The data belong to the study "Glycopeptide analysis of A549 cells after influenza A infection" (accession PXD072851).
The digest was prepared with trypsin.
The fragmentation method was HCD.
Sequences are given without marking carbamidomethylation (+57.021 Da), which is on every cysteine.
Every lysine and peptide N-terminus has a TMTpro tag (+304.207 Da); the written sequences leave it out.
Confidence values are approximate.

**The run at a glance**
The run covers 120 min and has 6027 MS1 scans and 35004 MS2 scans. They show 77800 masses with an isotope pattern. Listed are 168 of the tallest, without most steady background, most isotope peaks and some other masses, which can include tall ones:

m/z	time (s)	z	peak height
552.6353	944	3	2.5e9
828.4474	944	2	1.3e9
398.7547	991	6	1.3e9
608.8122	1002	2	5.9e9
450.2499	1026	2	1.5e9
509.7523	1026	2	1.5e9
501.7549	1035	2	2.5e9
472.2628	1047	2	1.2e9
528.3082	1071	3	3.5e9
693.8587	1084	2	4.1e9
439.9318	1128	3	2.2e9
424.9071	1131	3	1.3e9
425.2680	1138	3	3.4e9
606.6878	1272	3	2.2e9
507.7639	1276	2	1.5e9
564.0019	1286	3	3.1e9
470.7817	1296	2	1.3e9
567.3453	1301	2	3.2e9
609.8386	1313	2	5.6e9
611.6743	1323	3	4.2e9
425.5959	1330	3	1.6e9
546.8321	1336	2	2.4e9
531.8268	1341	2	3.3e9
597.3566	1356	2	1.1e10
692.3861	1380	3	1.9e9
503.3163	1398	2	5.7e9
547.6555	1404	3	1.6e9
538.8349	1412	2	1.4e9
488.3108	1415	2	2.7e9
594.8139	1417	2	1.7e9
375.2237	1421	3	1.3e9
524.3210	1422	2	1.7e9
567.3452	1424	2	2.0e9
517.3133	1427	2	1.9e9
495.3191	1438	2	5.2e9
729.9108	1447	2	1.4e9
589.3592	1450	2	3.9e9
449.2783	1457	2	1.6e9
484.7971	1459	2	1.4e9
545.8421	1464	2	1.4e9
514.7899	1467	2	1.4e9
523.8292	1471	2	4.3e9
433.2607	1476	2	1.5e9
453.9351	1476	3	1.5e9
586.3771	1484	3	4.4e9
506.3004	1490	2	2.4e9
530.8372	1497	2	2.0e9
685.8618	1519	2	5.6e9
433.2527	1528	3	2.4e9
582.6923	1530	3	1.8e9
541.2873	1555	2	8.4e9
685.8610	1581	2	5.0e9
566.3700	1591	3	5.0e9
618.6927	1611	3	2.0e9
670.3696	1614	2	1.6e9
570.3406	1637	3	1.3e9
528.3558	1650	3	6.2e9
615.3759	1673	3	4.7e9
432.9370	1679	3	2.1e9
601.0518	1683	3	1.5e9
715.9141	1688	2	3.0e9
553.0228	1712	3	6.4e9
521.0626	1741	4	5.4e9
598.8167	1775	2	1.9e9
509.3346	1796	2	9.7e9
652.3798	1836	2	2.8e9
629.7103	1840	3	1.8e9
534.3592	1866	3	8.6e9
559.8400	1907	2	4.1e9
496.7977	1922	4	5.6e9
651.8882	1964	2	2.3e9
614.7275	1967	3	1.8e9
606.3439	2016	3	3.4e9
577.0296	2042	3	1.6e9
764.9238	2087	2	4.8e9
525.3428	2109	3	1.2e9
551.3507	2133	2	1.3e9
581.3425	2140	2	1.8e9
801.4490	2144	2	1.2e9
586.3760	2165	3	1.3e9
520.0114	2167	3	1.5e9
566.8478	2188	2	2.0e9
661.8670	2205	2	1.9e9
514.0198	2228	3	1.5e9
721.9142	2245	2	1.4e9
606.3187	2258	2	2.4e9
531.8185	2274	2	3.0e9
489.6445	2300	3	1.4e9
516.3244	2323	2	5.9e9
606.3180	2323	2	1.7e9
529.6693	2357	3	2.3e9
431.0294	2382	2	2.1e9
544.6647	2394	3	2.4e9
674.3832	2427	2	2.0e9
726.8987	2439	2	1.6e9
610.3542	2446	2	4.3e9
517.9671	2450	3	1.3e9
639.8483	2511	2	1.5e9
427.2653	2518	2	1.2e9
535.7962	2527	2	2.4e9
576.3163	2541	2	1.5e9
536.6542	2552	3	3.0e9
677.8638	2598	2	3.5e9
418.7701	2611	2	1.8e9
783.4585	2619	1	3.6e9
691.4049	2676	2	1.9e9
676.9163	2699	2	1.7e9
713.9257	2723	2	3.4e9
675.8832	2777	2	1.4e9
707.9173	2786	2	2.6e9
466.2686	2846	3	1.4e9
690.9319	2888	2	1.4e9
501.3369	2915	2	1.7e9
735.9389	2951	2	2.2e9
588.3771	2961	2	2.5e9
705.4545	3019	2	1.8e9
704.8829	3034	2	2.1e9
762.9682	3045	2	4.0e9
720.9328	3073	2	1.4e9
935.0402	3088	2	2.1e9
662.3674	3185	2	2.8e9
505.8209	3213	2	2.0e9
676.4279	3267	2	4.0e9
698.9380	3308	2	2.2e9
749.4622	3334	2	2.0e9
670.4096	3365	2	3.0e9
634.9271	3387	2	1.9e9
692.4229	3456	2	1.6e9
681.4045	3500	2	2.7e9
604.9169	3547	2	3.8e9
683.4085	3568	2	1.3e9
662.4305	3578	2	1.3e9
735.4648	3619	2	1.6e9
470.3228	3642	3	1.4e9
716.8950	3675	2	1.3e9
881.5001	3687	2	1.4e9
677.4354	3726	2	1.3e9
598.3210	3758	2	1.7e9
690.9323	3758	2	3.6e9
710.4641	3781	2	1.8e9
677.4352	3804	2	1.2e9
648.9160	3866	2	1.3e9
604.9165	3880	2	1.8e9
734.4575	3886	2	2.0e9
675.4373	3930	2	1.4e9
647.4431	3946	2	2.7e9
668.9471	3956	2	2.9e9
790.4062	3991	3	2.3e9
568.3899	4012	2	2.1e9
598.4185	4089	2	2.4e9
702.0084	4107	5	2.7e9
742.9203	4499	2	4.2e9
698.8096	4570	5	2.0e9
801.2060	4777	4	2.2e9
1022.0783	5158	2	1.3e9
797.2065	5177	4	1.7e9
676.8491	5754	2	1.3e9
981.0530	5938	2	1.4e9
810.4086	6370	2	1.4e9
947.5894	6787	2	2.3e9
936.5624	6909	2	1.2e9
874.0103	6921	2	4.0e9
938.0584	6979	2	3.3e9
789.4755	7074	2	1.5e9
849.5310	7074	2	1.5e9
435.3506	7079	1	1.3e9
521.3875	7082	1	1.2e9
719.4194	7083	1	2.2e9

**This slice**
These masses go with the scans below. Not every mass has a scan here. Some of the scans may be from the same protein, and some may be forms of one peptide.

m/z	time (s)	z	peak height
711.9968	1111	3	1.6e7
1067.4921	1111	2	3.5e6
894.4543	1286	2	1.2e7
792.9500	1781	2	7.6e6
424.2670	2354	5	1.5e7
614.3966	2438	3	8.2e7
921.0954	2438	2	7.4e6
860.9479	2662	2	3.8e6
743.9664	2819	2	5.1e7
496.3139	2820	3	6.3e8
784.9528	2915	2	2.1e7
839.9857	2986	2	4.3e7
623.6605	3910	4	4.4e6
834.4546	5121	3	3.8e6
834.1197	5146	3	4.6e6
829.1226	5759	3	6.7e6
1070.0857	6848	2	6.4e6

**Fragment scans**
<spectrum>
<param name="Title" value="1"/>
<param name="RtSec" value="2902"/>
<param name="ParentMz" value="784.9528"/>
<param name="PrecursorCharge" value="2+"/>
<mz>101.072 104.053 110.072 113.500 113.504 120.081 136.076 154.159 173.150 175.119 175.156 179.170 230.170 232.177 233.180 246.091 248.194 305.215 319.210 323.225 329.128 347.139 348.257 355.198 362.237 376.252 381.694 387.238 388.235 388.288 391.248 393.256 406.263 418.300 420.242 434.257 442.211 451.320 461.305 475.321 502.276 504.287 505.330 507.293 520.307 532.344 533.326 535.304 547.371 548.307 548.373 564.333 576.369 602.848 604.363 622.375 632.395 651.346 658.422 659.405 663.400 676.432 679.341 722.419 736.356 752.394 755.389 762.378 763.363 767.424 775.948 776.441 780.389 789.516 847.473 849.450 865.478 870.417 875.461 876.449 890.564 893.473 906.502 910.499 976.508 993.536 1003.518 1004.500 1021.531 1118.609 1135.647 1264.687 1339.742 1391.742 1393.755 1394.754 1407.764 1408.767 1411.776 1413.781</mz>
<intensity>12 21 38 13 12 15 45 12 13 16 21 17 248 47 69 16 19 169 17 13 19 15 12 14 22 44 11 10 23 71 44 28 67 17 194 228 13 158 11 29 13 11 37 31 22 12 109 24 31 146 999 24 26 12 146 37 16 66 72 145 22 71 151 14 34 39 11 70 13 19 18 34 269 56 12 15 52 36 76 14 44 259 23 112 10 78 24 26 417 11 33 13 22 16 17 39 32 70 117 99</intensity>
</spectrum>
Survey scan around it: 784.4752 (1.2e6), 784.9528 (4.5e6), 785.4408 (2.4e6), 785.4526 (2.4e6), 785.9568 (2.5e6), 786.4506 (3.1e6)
Peak annotations: 451.32 -> y1, 548.37 -> y2, 676.43 -> y3, 789.52 -> y4, 890.56 -> y5, 1135.65 -> y7, 434.26 -> b1, 679.34 -> b3, 780.39 -> b4, 893.47 -> b5, 1021.53 -> b6, 658.42 -> y3-H2O, 659.41 -> y3-NH3, 762.38 -> b4-H2O, 763.36 -> b4-NH3, 875.46 -> b5-H2O, 876.45 -> b5-NH3, 1003.52 -> b6-H2O, 1004.50 -> b6-NH3, 406.26 -> a1, 520.31 -> a2, 651.35 -> a3, 752.39 -> a4, 865.48 -> a5, 993.54 -> a6, 775.95 -> precursor-H2O++, 776.44 -> precursor-NH3++, 246.09 -> internal-NM, 329.13 -> internal-NMT-H2O, 347.14 -> internal-NMT, 101.07 -> Q immonium, 104.05 -> M immonium, 305.22 -> intact tag
ID: ENMTLQPK - 0.99
Protein: DNA topoisomerase 2-alpha (TOP2A, P11388) (or a close relative)

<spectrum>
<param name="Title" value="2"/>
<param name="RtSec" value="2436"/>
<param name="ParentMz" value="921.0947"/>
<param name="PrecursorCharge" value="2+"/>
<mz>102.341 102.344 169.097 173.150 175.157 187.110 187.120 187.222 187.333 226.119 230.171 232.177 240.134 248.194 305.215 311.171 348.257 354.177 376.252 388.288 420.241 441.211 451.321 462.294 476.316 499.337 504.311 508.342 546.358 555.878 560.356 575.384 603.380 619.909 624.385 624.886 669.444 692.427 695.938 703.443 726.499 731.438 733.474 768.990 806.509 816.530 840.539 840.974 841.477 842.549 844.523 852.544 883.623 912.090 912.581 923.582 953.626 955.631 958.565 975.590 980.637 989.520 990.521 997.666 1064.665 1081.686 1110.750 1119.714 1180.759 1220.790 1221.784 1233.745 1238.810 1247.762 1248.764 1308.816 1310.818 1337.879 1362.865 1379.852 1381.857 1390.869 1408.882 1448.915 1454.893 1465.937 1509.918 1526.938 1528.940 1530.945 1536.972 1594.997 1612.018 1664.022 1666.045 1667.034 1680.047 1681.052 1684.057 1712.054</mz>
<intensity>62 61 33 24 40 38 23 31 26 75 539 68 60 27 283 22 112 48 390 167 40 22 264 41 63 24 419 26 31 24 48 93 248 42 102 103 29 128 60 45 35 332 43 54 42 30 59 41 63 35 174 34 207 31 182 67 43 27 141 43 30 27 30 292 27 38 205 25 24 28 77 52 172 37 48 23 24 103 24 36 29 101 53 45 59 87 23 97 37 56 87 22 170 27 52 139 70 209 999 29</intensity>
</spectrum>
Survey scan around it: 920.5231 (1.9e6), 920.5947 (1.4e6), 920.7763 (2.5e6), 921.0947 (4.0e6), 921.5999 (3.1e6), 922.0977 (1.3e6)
Peak annotations: 451.32 -> y1, 883.62 -> y2, 997.67 -> y3, 1110.75 -> y4, 555.88 -> y4++, 1238.81 -> y5, 619.91 -> y5++, 1337.88 -> y6, 669.44 -> y6++, 1465.94 -> y7, 733.47 -> y7++, 376.25 -> b1, 504.31 -> b2, 603.38 -> b3, 731.44 -> b4, 844.52 -> b5, 958.57 -> b6, 1390.87 -> b7, 695.94 -> b7++, 980.64 -> y3-NH3, 1221.78 -> y5-NH3, 1448.92 -> y7-NH3, 348.26 -> a1, 476.32 -> a2, 575.38 -> a3, 703.44 -> a4, 816.53 -> a5, 1362.87 -> a7, 912.09 -> precursor-H2O++, 912.58 -> precursor-NH3++, 305.22 -> intact tag
ID: AQVQLNKK - 0.99
Protein: DNA topoisomerase 2-alpha (TOP2A, P11388)

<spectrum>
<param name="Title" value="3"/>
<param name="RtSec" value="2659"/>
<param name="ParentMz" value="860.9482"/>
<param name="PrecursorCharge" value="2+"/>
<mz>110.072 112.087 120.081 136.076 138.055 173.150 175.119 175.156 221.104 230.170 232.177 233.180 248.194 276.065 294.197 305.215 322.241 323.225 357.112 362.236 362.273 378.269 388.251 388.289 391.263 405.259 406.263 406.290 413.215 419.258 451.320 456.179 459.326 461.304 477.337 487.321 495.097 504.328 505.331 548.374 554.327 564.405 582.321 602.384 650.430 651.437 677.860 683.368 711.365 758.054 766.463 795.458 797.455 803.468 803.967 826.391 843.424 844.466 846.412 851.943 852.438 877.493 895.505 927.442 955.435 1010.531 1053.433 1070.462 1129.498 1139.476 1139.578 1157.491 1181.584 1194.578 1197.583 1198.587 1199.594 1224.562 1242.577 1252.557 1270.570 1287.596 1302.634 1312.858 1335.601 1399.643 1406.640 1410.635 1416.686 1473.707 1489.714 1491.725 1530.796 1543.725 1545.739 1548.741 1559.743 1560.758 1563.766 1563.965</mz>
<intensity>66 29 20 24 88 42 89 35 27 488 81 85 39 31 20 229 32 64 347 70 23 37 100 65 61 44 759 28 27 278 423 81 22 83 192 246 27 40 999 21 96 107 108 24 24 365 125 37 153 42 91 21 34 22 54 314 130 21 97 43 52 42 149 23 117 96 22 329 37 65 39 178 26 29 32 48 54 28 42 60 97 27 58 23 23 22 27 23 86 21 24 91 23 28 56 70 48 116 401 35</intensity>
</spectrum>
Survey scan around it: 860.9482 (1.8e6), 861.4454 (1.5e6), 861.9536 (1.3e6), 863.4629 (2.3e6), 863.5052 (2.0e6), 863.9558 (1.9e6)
Peak annotations: 451.32 -> y1, 564.41 -> y2, 651.44 -> y3, 766.46 -> y4, 895.51 -> y5, 1010.53 -> y6, 1139.58 -> y7, 1302.63 -> y8, 419.26 -> b1, 582.32 -> b2, 711.37 -> b3, 826.39 -> b4, 955.44 -> b5, 1070.46 -> b6, 1157.49 -> b7, 1270.57 -> b8, 877.49 -> y5-H2O, 1053.43 -> b6-NH3, 1139.48 -> b7-H2O, 1252.56 -> b8-H2O, 391.26 -> a1, 554.33 -> a2, 683.37 -> a3, 927.44 -> a5, 1129.50 -> a7, 1242.58 -> a8, 851.94 -> precursor-H2O++, 852.44 -> precursor-NH3++, 136.08 -> Y immonium, 305.22 -> intact tag
ID: NYEDEDSLK - 0.99
Protein: DNA topoisomerase 2-alpha (TOP2A, P11388)

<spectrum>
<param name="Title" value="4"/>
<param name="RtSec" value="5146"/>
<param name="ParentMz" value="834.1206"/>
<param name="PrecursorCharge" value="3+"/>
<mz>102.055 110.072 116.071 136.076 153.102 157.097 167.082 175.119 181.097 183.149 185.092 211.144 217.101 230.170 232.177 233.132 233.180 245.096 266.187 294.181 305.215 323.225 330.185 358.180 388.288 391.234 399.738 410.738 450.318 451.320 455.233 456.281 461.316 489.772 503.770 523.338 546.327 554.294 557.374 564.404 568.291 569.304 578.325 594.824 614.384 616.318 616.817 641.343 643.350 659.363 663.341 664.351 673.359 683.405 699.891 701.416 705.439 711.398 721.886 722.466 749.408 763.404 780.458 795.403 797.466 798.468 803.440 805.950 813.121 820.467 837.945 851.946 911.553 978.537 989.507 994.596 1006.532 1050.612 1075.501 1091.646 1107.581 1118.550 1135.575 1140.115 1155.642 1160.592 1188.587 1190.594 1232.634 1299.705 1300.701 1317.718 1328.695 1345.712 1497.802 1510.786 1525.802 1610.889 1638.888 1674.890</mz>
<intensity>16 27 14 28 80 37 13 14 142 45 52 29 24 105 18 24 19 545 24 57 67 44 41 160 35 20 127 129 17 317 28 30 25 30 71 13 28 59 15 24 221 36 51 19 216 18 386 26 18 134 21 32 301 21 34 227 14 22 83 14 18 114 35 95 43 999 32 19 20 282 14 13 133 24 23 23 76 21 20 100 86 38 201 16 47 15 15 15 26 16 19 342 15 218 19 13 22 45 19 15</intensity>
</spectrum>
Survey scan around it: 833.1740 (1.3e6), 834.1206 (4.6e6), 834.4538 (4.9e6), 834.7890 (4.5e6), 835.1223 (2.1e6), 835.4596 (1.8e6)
Peak annotations: 451.32 -> y1, 614.38 -> y2, 701.42 -> y3, 798.47 -> y4, 399.74 -> y4++, 911.55 -> y5, 456.28 -> y5++, 1155.64 -> y7, 578.33 -> y7++, 461.32 -> b1, 705.44 -> b3, 820.47 -> b4, 410.74 -> b4++, 1006.53 -> b6, 503.77 -> b6++, 1135.58 -> b7, 568.29 -> b7++, 1232.63 -> b8, 616.82 -> b8++, 1345.71 -> b9, 673.36 -> b9++, 721.89 -> b10++, 795.40 -> b11++, 851.95 -> b12++, 683.41 -> y3-H2O, 780.46 -> y4-H2O, 994.60 -> y6-CH4SO, 1091.65 -> y7-CH4SO, 546.33 -> y7-CH4SO++, 557.37 -> b2-NH3, 803.44 -> b4-NH3, 989.51 -> b6-NH3, 1118.55 -> b7-NH3, 1328.70 -> b9-NH3, 664.35 -> b9-H2O++, 1525.80 -> b11-CH4SO, 1638.89 -> b12-CH4SO, 978.54 -> a6, 1107.58 -> a7, 1317.72 -> a9, 157.10 -> internal-PS-CO, 167.08 -> internal-PS-H2O, 183.15 -> internal-PL-CO, 185.09 -> internal-PS, 211.14 -> internal-PL, 217.10 -> internal-PM[+15.9949]-CO, 245.10 -> internal-PM[+15.9949], 358.18 -> internal-LPM[+15.9949], 455.23 -> internal-PLPM[+15.9949], 102.06 -> E immonium, 136.08 -> Y immonium, 305.22 -> intact tag
ID: RLMDGEEPLPM[+15.9949]LPSYK - 0.99
Protein: DNA topoisomerase 2-alpha (TOP2A, P11388)

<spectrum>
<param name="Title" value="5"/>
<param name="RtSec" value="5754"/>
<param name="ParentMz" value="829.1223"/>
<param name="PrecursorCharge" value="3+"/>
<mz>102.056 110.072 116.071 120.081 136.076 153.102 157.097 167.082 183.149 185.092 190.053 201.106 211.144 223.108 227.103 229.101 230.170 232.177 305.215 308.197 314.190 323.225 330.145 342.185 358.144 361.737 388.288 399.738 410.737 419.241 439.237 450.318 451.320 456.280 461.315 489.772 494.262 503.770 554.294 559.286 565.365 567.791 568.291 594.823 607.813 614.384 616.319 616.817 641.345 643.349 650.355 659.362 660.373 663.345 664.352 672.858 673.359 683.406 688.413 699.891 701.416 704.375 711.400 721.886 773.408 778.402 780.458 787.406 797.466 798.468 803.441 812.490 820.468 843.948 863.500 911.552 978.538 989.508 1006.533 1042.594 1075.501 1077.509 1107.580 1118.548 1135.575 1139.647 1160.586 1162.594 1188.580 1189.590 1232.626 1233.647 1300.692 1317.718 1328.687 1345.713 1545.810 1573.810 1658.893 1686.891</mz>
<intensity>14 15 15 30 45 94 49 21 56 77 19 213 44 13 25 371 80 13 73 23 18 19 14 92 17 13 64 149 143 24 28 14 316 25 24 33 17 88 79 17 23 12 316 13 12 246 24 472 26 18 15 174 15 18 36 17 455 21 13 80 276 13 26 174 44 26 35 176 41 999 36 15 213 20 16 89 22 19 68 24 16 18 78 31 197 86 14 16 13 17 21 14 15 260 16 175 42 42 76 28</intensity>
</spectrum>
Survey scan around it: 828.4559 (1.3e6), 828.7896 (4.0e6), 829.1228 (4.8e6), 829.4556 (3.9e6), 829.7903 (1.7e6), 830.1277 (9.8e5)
Peak annotations: 451.32 -> y1, 614.38 -> y2, 701.42 -> y3, 798.47 -> y4, 399.74 -> y4++, 911.55 -> y5, 456.28 -> y5++, 1042.59 -> y6, 1139.65 -> y7, 461.32 -> b1, 820.47 -> b4, 410.74 -> b4++, 1006.53 -> b6, 503.77 -> b6++, 1135.58 -> b7, 568.29 -> b7++, 1232.63 -> b8, 616.82 -> b8++, 1345.71 -> b9, 673.36 -> b9++, 721.89 -> b10++, 1573.81 -> b11, 787.41 -> b11++, 1686.89 -> b12, 843.95 -> b12++, 683.41 -> y3-H2O, 780.46 -> y4-H2O, 688.41 -> b3-NH3, 803.44 -> b4-NH3, 989.51 -> b6-NH3, 1118.55 -> b7-NH3, 559.29 -> b7-H2O++, 607.81 -> b8-H2O++, 1328.69 -> b9-NH3, 664.35 -> b9-H2O++, 778.40 -> b11-H2O++, 978.54 -> a6, 1107.58 -> a7, 1317.72 -> a9, 1545.81 -> a11, 1658.89 -> a12, 157.10 -> internal-PS-CO, 167.08 -> internal-PS-H2O, 183.15 -> internal-PL-CO, 185.09 -> internal-PS, 201.11 -> internal-PM-CO, 211.14 -> internal-PL, 227.10 -> internal-EP, 229.10 -> internal-PM, 308.20 -> internal-PLP, 342.19 -> internal-LPM, 439.24 -> internal-PLPM, 102.06 -> E immonium, 136.08 -> Y immonium, 305.22 -> intact tag
ID: RLMDGEEPLPMLPSYK with an M+1 precursor - 0.99
Protein: DNA topoisomerase 2-alpha (TOP2A, P11388)

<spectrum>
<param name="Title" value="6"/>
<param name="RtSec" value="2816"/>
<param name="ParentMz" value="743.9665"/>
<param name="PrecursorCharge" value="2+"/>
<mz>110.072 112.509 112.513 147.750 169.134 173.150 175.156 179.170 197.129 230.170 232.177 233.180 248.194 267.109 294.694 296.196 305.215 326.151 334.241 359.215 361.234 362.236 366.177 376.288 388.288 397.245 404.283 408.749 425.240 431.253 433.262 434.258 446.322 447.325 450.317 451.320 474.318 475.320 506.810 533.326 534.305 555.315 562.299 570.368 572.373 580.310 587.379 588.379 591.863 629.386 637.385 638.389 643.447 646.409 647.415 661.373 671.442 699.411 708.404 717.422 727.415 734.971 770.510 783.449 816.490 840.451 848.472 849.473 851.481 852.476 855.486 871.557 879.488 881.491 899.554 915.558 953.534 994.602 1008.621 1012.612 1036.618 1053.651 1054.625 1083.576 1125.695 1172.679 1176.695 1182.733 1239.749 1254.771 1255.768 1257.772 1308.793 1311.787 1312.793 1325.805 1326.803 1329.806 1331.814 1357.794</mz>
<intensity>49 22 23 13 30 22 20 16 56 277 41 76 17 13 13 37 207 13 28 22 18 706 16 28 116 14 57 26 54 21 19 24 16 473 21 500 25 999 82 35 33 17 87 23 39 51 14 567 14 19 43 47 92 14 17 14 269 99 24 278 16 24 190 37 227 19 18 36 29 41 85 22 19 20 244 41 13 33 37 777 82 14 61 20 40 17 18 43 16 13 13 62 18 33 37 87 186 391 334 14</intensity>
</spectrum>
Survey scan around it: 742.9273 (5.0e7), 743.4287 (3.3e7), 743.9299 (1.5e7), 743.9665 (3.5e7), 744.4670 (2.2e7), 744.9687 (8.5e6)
Peak annotations: 451.32 -> y1, 588.38 -> y2, 717.42 -> y3, 816.49 -> y4, 408.75 -> y4++, 915.56 -> y5, 1012.61 -> y6, 506.81 -> y6++, 1125.70 -> y7, 362.24 -> b1, 475.32 -> b2, 572.37 -> b3, 671.44 -> b4, 770.51 -> b5, 899.55 -> b6, 1036.62 -> b7, 570.37 -> y2-H2O, 699.41 -> y3-H2O, 994.60 -> y6-H2O, 334.24 -> a1, 447.33 -> a2, 643.45 -> a4, 871.56 -> a6, 1008.62 -> a7, 169.13 -> internal-PV-CO, 197.13 -> internal-PV, 267.11 -> internal-EH, 296.20 -> internal-PVV, 366.18 -> internal-VEH, 425.24 -> internal-PVVE, 562.30 -> internal-PVVEH, 110.07 -> H immonium, 305.22 -> intact tag
ID: GIPVVEHK - 0.99
Protein: DNA topoisomerase 2-alpha (TOP2A, P11388) (or a close relative)

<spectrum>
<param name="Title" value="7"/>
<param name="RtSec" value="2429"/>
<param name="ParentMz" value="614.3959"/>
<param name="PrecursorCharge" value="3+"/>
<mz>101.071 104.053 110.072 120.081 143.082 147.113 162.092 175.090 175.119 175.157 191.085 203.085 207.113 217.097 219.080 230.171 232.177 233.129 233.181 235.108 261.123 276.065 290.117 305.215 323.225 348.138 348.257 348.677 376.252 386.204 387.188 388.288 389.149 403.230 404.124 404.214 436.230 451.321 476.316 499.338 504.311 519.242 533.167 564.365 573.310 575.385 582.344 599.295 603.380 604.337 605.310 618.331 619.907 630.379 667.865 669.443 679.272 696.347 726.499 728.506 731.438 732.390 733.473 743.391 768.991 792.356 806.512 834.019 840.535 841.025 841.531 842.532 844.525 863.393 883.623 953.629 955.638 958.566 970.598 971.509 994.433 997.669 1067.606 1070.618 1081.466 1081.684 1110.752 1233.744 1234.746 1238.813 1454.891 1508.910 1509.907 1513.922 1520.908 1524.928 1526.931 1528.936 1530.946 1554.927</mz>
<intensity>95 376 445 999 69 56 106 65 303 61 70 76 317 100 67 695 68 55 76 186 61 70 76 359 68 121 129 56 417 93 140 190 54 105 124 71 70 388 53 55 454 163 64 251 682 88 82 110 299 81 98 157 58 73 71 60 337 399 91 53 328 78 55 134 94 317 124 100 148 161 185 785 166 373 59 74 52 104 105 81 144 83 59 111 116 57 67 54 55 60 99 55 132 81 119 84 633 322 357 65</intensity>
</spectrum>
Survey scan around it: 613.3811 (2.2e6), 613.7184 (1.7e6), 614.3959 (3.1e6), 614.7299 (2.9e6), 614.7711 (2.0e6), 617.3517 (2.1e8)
The same neutral mass as scan 2, at another charge and at about the same time. Shared peaks include scan 2's y1, y2, y3, y4, y5, y5++, y6++ and y7++.
Peak annotations: 451.32 -> y1, 883.62 -> y2, 997.67 -> y3, 499.34 -> y3++, 1110.75 -> y4, 1238.81 -> y5, 619.91 -> y5++, 669.44 -> y6++, 733.47 -> y7++, 376.25 -> b1, 504.31 -> b2, 603.38 -> b3, 731.44 -> b4, 844.53 -> b5, 958.57 -> b6, 348.26 -> a1, 476.32 -> a2, 575.39 -> a3, 101.07 -> Q immonium, 305.22 -> intact tag
ID: AQVQLNKK - 0.99
Protein: DNA topoisomerase 2-alpha (TOP2A, P11388)

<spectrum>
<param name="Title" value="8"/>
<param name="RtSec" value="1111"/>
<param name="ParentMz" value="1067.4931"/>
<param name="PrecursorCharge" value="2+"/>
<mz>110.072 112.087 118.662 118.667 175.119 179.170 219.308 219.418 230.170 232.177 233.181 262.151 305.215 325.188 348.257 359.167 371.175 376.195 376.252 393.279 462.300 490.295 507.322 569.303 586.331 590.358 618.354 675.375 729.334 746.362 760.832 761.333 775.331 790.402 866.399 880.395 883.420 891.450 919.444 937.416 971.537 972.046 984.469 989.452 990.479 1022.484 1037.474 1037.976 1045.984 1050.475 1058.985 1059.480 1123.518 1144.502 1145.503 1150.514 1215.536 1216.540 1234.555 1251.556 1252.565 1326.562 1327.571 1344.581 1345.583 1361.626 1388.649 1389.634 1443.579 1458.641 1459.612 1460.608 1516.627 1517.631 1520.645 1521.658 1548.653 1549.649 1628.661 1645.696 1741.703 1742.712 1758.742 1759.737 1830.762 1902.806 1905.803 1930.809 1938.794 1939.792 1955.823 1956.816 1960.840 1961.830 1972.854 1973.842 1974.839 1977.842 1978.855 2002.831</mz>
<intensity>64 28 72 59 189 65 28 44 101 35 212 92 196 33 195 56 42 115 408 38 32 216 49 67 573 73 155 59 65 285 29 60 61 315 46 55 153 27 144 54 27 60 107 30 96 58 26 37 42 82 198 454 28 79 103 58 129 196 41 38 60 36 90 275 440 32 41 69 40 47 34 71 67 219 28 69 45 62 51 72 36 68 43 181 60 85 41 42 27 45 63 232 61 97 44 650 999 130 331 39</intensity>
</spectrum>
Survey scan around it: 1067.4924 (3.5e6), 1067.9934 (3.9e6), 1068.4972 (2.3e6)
Peak annotations: 175.12 -> y1, 262.15 -> y2, 376.20 -> y3, 586.33 -> y5, 746.36 -> y6, 883.42 -> y7, 984.47 -> y8, 1144.50 -> y9, 1215.54 -> y10, 1344.58 -> y11, 1459.61 -> y12, 1516.63 -> y13, 1758.74 -> y15, 376.25 -> b1, 490.30 -> b2, 618.35 -> b3, 675.38 -> b4, 790.40 -> b5, 919.44 -> b6, 990.48 -> b7, 1150.51 -> b8, 1251.56 -> b9, 1548.65 -> b11, 1645.70 -> b12, 359.17 -> y3-NH3, 569.30 -> y5-NH3, 729.33 -> y6-NH3, 866.40 -> y7-NH3, 1326.56 -> y11-H2O, 1741.70 -> y15-NH3, 348.26 -> a1, 462.30 -> a2, 590.36 -> a3, 891.45 -> a6, 1520.65 -> a11, 1058.99 -> precursor-NH3++, 325.19 -> internal-PIN, 371.18 -> internal-CPI, 110.07 -> H immonium, 112.09 -> R-NH3 immonium, 305.22 -> intact tag, 1059.48 -> precursor-NH3++ isotope, 1145.50 -> y9 isotope, 1345.58 -> y11 isotope, 1549.65 -> b11 isotope, 1742.71 -> y15-NH3 isotope
ID: ANQGDEACTHCPINSR - 0.99
Protein: Ephrin type-B receptor 2 (EPHB2, P29323)

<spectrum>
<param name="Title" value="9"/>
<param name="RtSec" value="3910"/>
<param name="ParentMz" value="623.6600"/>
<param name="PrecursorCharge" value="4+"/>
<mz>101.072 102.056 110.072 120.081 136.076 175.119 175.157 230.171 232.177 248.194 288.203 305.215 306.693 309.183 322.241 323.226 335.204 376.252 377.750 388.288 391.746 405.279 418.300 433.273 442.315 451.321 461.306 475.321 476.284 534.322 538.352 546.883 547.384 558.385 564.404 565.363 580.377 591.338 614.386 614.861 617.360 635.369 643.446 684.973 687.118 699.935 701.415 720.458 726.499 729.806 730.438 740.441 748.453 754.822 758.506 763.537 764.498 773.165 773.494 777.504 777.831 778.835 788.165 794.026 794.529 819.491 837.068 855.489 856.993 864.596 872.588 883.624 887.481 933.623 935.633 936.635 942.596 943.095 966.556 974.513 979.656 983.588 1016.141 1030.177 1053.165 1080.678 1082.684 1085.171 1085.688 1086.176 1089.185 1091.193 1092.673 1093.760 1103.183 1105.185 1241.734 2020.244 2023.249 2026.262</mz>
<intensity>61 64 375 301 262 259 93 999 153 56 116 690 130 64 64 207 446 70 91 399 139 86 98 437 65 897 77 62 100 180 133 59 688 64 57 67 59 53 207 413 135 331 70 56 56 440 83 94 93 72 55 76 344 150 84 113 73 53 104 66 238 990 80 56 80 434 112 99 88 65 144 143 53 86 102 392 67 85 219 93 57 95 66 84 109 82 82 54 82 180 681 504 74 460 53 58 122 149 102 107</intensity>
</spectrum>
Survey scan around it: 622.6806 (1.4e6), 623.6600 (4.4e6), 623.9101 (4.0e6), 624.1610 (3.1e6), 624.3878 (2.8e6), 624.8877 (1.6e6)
Peak annotations: 451.32 -> y1, 883.62 -> y2, 442.32 -> y2++, 1093.76 -> y4, 547.38 -> y4++, 763.54 -> y5++, 837.07 -> y6++, 558.39 -> y6+++, 872.59 -> y7++, 979.66 -> y9++, 1030.18 -> y10++, 687.12 -> y10+++, 433.27 -> b1, 534.32 -> b2, 635.37 -> b3, 748.45 -> b4, 819.49 -> b5, 966.56 -> b6, 699.94 -> b7++, 617.36 -> b3-H2O, 730.44 -> b4-H2O, 405.28 -> a1, 720.46 -> a4, 643.45 -> internal-KPI, 764.50 -> internal-LAFK, 101.07 -> Q immonium, 120.08 -> F immonium, 305.22 -> intact tag
ID: QTTLAFKPIKK - 0.99
Protein: DNA topoisomerase 2-alpha (TOP2A, P11388)

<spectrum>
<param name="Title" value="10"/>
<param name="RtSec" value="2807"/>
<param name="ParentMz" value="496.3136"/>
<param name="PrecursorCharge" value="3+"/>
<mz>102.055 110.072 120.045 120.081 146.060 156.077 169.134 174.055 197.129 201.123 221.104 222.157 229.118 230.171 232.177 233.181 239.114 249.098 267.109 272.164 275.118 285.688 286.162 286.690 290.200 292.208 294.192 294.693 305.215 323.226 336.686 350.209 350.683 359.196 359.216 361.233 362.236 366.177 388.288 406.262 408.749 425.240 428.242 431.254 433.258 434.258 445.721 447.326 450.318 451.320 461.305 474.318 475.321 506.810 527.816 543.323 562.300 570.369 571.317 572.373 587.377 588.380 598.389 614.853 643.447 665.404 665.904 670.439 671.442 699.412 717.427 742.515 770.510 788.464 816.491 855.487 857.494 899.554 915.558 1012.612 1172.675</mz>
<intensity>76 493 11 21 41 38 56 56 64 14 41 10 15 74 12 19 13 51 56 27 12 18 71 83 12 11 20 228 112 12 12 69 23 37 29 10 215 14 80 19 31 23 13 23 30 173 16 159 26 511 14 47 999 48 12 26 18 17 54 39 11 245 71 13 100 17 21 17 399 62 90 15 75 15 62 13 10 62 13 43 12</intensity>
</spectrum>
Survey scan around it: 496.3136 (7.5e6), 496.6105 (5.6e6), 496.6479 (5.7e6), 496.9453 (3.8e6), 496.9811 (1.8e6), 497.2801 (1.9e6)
The same neutral mass as scan 6, in a different charge state and at about the same time. Recurring here: that scan's y1, y2, y3, y4, y4++, y5, y6 and y6++.
Peak annotations: 451.32 -> y1, 588.38 -> y2, 294.69 -> y2++, 717.43 -> y3, 359.22 -> y3++, 816.49 -> y4, 408.75 -> y4++, 915.56 -> y5, 1012.61 -> y6, 506.81 -> y6++, 362.24 -> b1, 475.32 -> b2, 572.37 -> b3, 671.44 -> b4, 770.51 -> b5, 899.55 -> b6, 570.37 -> y2-H2O, 699.41 -> y3-H2O, 350.21 -> y3-H2O++, 447.33 -> a2, 643.45 -> a4, 742.52 -> a5, 169.13 -> internal-PV-CO, 197.13 -> internal-PV, 201.12 -> internal-VE-CO, 229.12 -> internal-VE, 239.11 -> internal-EH-CO, 249.10 -> internal-EH-H2O, 267.11 -> internal-EH, 366.18 -> internal-VEH, 425.24 -> internal-PVVE, 562.30 -> internal-PVVEH, 102.06 -> E immonium, 110.07 -> H immonium, 305.22 -> intact tag
ID: GIPVVEHK - 0.99
Protein: DNA topoisomerase 2-alpha (TOP2A, P11388) (or a close relative)

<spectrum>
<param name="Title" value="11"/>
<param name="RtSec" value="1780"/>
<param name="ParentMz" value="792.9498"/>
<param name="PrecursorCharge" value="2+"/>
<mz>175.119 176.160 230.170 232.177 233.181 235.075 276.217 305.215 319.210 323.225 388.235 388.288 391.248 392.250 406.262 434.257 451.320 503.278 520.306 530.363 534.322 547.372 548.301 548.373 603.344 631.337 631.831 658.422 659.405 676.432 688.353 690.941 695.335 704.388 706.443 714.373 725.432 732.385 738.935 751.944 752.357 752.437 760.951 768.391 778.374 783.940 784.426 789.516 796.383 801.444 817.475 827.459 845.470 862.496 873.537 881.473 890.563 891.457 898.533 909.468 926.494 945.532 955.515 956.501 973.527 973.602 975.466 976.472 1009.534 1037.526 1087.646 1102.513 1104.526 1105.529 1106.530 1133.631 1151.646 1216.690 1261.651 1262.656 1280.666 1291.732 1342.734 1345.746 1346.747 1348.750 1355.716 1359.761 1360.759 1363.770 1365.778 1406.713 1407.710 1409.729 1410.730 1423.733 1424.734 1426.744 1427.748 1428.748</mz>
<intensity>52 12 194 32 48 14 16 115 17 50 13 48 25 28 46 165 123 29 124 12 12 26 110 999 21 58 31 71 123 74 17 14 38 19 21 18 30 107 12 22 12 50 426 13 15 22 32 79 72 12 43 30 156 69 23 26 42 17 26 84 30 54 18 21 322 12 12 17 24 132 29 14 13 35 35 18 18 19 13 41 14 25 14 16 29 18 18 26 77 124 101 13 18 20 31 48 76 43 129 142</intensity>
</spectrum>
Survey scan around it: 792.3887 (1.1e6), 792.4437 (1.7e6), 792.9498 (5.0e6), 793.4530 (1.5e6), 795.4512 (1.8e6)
Against scan 1, the neutral mass is about 15.99 Da heavier. Recurring here: scan 1's b1, y1, y2, y3, y4 and y5. Moved by the same mass: that scan's b3 to 695.34, b4 to 796.38, b5 to 909.47, b6 to 1037.53, y7 to 1151.65.
Peak annotations: 451.32 -> y1, 548.37 -> y2, 676.43 -> y3, 789.52 -> y4, 890.56 -> y5, 1151.65 -> y7, 434.26 -> b1, 548.30 -> b2, 695.34 -> b3, 796.38 -> b4, 909.47 -> b5, 1037.53 -> b6, 530.36 -> y2-H2O, 658.42 -> y3-H2O, 659.41 -> y3-NH3, 873.54 -> y5-NH3, 973.60 -> y6-CH4SO, 1087.65 -> y7-CH4SO, 1133.63 -> y7-H2O, 631.34 -> b3-CH4SO, 732.39 -> b4-CH4SO, 778.37 -> b4-H2O, 845.47 -> b5-CH4SO, 891.46 -> b5-H2O, 973.53 -> b6-CH4SO, 406.26 -> a1, 520.31 -> a2, 768.39 -> a4, 881.47 -> a5, 1009.53 -> a6, 760.95 -> precursor-CH4SO++, 783.94 -> precursor-H2O++, 305.22 -> intact tag
ID: ENM[+15.9949]TLQPK - 0.99
Protein: DNA topoisomerase 2-alpha (TOP2A, P11388) (or a close relative)

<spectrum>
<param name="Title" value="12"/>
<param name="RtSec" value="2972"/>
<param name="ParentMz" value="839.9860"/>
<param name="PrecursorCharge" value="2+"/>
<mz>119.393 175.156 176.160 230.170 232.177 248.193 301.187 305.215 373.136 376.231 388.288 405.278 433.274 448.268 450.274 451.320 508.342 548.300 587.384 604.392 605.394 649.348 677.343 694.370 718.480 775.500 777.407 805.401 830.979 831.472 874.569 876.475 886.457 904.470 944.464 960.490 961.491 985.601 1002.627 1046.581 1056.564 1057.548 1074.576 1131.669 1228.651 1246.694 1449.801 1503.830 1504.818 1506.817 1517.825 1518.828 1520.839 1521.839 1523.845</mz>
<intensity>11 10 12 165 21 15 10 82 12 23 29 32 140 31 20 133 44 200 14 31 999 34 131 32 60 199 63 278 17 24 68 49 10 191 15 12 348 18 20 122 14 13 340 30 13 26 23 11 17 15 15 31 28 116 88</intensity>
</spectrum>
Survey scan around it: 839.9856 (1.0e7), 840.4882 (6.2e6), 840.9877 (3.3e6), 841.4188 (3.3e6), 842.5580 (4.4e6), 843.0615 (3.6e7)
Peak annotations: 451.32 -> y1, 508.34 -> y2, 605.39 -> y3, 718.48 -> y4, 775.50 -> y5, 874.57 -> y6, 1002.63 -> y7, 1131.67 -> y8, 1246.69 -> y9, 433.27 -> b1, 548.30 -> b2, 677.34 -> b3, 805.40 -> b4, 904.47 -> b5, 961.49 -> b6, 1074.58 -> b7, 1228.65 -> b9, 587.38 -> y3-H2O, 985.60 -> y7-NH3, 886.46 -> b5-H2O, 944.46 -> b6-NH3, 1056.56 -> b7-H2O, 1057.55 -> b7-NH3, 405.28 -> a1, 649.35 -> a3, 777.41 -> a4, 876.48 -> a5, 1046.58 -> a7, 830.98 -> precursor-H2O++, 831.47 -> precursor-NH3++, 373.14 -> internal-DEQ, 305.22 -> intact tag
ID: QDEQVGLPGK - 0.99
Protein: DNA topoisomerase 2-alpha (TOP2A, P11388)

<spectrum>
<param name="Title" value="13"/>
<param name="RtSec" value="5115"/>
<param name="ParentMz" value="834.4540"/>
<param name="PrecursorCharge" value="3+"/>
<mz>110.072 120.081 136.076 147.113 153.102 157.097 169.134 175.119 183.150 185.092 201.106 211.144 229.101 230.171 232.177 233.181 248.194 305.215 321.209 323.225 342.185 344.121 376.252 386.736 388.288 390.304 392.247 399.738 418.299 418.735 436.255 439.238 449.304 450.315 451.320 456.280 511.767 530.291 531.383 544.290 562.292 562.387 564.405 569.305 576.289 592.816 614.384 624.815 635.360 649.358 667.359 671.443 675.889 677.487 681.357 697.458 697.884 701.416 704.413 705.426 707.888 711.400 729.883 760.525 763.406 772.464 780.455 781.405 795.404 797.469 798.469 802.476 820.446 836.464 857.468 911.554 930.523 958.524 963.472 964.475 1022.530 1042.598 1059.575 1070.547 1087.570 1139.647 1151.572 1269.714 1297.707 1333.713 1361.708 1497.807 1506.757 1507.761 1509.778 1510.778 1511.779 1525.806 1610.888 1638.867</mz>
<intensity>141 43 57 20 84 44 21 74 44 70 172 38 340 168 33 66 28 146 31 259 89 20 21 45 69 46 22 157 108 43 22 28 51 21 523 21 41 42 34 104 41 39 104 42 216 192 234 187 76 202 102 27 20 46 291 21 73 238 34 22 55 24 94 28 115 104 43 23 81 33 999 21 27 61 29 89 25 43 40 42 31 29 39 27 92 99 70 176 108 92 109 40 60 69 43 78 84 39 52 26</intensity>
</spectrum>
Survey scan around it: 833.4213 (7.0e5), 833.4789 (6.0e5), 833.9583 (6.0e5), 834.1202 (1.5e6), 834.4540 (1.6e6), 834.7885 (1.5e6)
Peak annotations: 451.32 -> y1, 614.38 -> y2, 701.42 -> y3, 798.47 -> y4, 399.74 -> y4++, 911.55 -> y5, 456.28 -> y5++, 1042.60 -> y6, 1139.65 -> y7, 836.46 -> b4, 418.74 -> b4++, 1022.53 -> b6, 511.77 -> b6++, 1151.57 -> b7, 576.29 -> b7++, 624.82 -> b8++, 1361.71 -> b9, 681.36 -> b9++, 729.88 -> b10++, 795.40 -> b11++, 780.46 -> y4-H2O, 704.41 -> b3-NH3, 772.46 -> b4-CH4SO, 958.52 -> b6-CH4SO, 1087.57 -> b7-CH4SO, 1297.71 -> b9-CH4SO, 1525.81 -> b11-CH4SO, 1333.71 -> a9, 157.10 -> internal-PS-CO, 183.15 -> internal-PL-CO, 185.09 -> internal-PS, 201.11 -> internal-PM-CO, 211.14 -> internal-PL, 229.10 -> internal-PM, 342.19 -> internal-LPM, 439.24 -> internal-PLPM, 136.08 -> Y immonium, 305.22 -> intact tag
ID: RLM[+15.9949]DGEEPLPMLPSYK with an M+1 precursor - 0.99
Protein: DNA topoisomerase 2-alpha (TOP2A, P11388)

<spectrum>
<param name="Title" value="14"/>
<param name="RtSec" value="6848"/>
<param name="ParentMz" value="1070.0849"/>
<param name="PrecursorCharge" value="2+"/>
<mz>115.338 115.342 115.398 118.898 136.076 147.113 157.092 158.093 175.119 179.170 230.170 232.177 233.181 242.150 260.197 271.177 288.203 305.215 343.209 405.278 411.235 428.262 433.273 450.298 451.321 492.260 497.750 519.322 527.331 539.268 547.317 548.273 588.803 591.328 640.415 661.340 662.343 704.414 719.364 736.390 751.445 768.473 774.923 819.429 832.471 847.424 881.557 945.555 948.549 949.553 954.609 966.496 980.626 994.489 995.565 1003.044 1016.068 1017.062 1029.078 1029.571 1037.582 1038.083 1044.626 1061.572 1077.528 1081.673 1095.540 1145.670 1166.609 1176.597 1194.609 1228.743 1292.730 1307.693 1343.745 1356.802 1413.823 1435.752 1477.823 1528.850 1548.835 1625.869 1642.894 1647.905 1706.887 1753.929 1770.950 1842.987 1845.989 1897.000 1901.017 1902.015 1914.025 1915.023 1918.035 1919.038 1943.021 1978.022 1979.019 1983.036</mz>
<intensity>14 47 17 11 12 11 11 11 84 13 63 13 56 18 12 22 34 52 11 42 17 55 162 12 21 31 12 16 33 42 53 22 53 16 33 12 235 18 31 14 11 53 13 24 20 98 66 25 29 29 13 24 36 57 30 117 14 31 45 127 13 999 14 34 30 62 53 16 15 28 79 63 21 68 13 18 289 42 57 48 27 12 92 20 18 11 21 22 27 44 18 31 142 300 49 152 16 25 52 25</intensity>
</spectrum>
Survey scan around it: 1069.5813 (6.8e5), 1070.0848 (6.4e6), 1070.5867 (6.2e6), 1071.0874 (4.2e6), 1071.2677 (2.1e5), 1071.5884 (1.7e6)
Peak annotations: 175.12 -> y1, 288.20 -> y2, 492.26 -> y4, 591.33 -> y5, 704.41 -> y6, 832.47 -> y7, 945.56 -> y8, 1044.63 -> y9, 1145.67 -> y10, 1292.73 -> y11, 1477.82 -> y13, 1706.89 -> y15, 433.27 -> b1, 547.32 -> b2, 662.34 -> b3, 719.36 -> b4, 847.42 -> b5, 994.49 -> b6, 1095.54 -> b7, 1194.61 -> b8, 1307.69 -> b9, 1435.75 -> b10, 1548.84 -> b11, 1647.91 -> b12, 158.09 -> y1-NH3, 271.18 -> y2-NH3, 428.26 -> y4-CH4SO, 527.33 -> y5-CH4SO, 640.42 -> y6-CH4SO, 768.47 -> y7-CH4SO, 881.56 -> y8-CH4SO, 980.63 -> y9-CH4SO, 1081.67 -> y10-CH4SO, 1228.74 -> y11-CH4SO, 1356.80 -> y12-CH4SO, 1413.82 -> y13-CH4SO, 1528.85 -> y14-CH4SO, 1642.89 -> y15-CH4SO, 1077.53 -> b7-H2O, 1176.60 -> b8-H2O, 405.28 -> a1, 519.32 -> a2, 819.43 -> a5, 966.50 -> a6, 1166.61 -> a8, 1038.08 -> precursor-CH4SO++, 1061.57 -> precursor-NH3++, 305.22 -> intact tag
ID: QNDGQFTVIQLVGM[+15.9949]LR - 0.99
Protein: Ephrin type-B receptor 2 (EPHB2, P29323) (or a close relative)

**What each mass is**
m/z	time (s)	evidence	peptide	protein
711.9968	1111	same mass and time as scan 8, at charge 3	ANQGDEACTHCPINSR	EPHB2
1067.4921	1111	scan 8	ANQGDEACTHCPINSR	EPHB2
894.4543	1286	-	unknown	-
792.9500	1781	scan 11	ENM[+15.9949]TLQPK	TOP2A (or a close relative)
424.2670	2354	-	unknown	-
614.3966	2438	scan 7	AQVQLNKK	TOP2A
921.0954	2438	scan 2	AQVQLNKK	TOP2A
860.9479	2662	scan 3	NYEDEDSLK	TOP2A
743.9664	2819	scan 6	GIPVVEHK	TOP2A (or a close relative)
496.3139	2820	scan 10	GIPVVEHK	TOP2A (or a close relative)
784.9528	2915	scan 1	ENMTLQPK	TOP2A (or a close relative)
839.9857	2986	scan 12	QDEQVGLPGK	TOP2A
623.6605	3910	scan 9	QTTLAFKPIKK	TOP2A
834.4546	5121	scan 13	RLM[+15.9949]DGEEPLPMLPSYK with an M+1 precursor	TOP2A
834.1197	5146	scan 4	RLMDGEEPLPM[+15.9949]LPSYK	TOP2A
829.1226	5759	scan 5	RLMDGEEPLPMLPSYK with an M+1 precursor	TOP2A
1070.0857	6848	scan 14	QNDGQFTVIQLVGM[+15.9949]LR	EPHB2 (or a close relative)

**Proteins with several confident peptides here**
- Scans 1, 2, 3, 4, 5, 6, 7, 9, 10, 11, 12 and 13: 7 peptides of DNA topoisomerase 2-alpha (TOP2A, P11388). These scans cover residues 124-131, 379-386, 419-426, 521-529, 878-893, 1187-1196 and 1277-1287 of its 1531 residues. 2 of the peptides could also come from a close relative.
- Scans 8 and 14: 2 peptides of Ephrin type-B receptor 2 (EPHB2, P29323). These scans cover residues 279-294 and 713-728 of its 1055 residues. 1 of the peptides could also come from a close relative.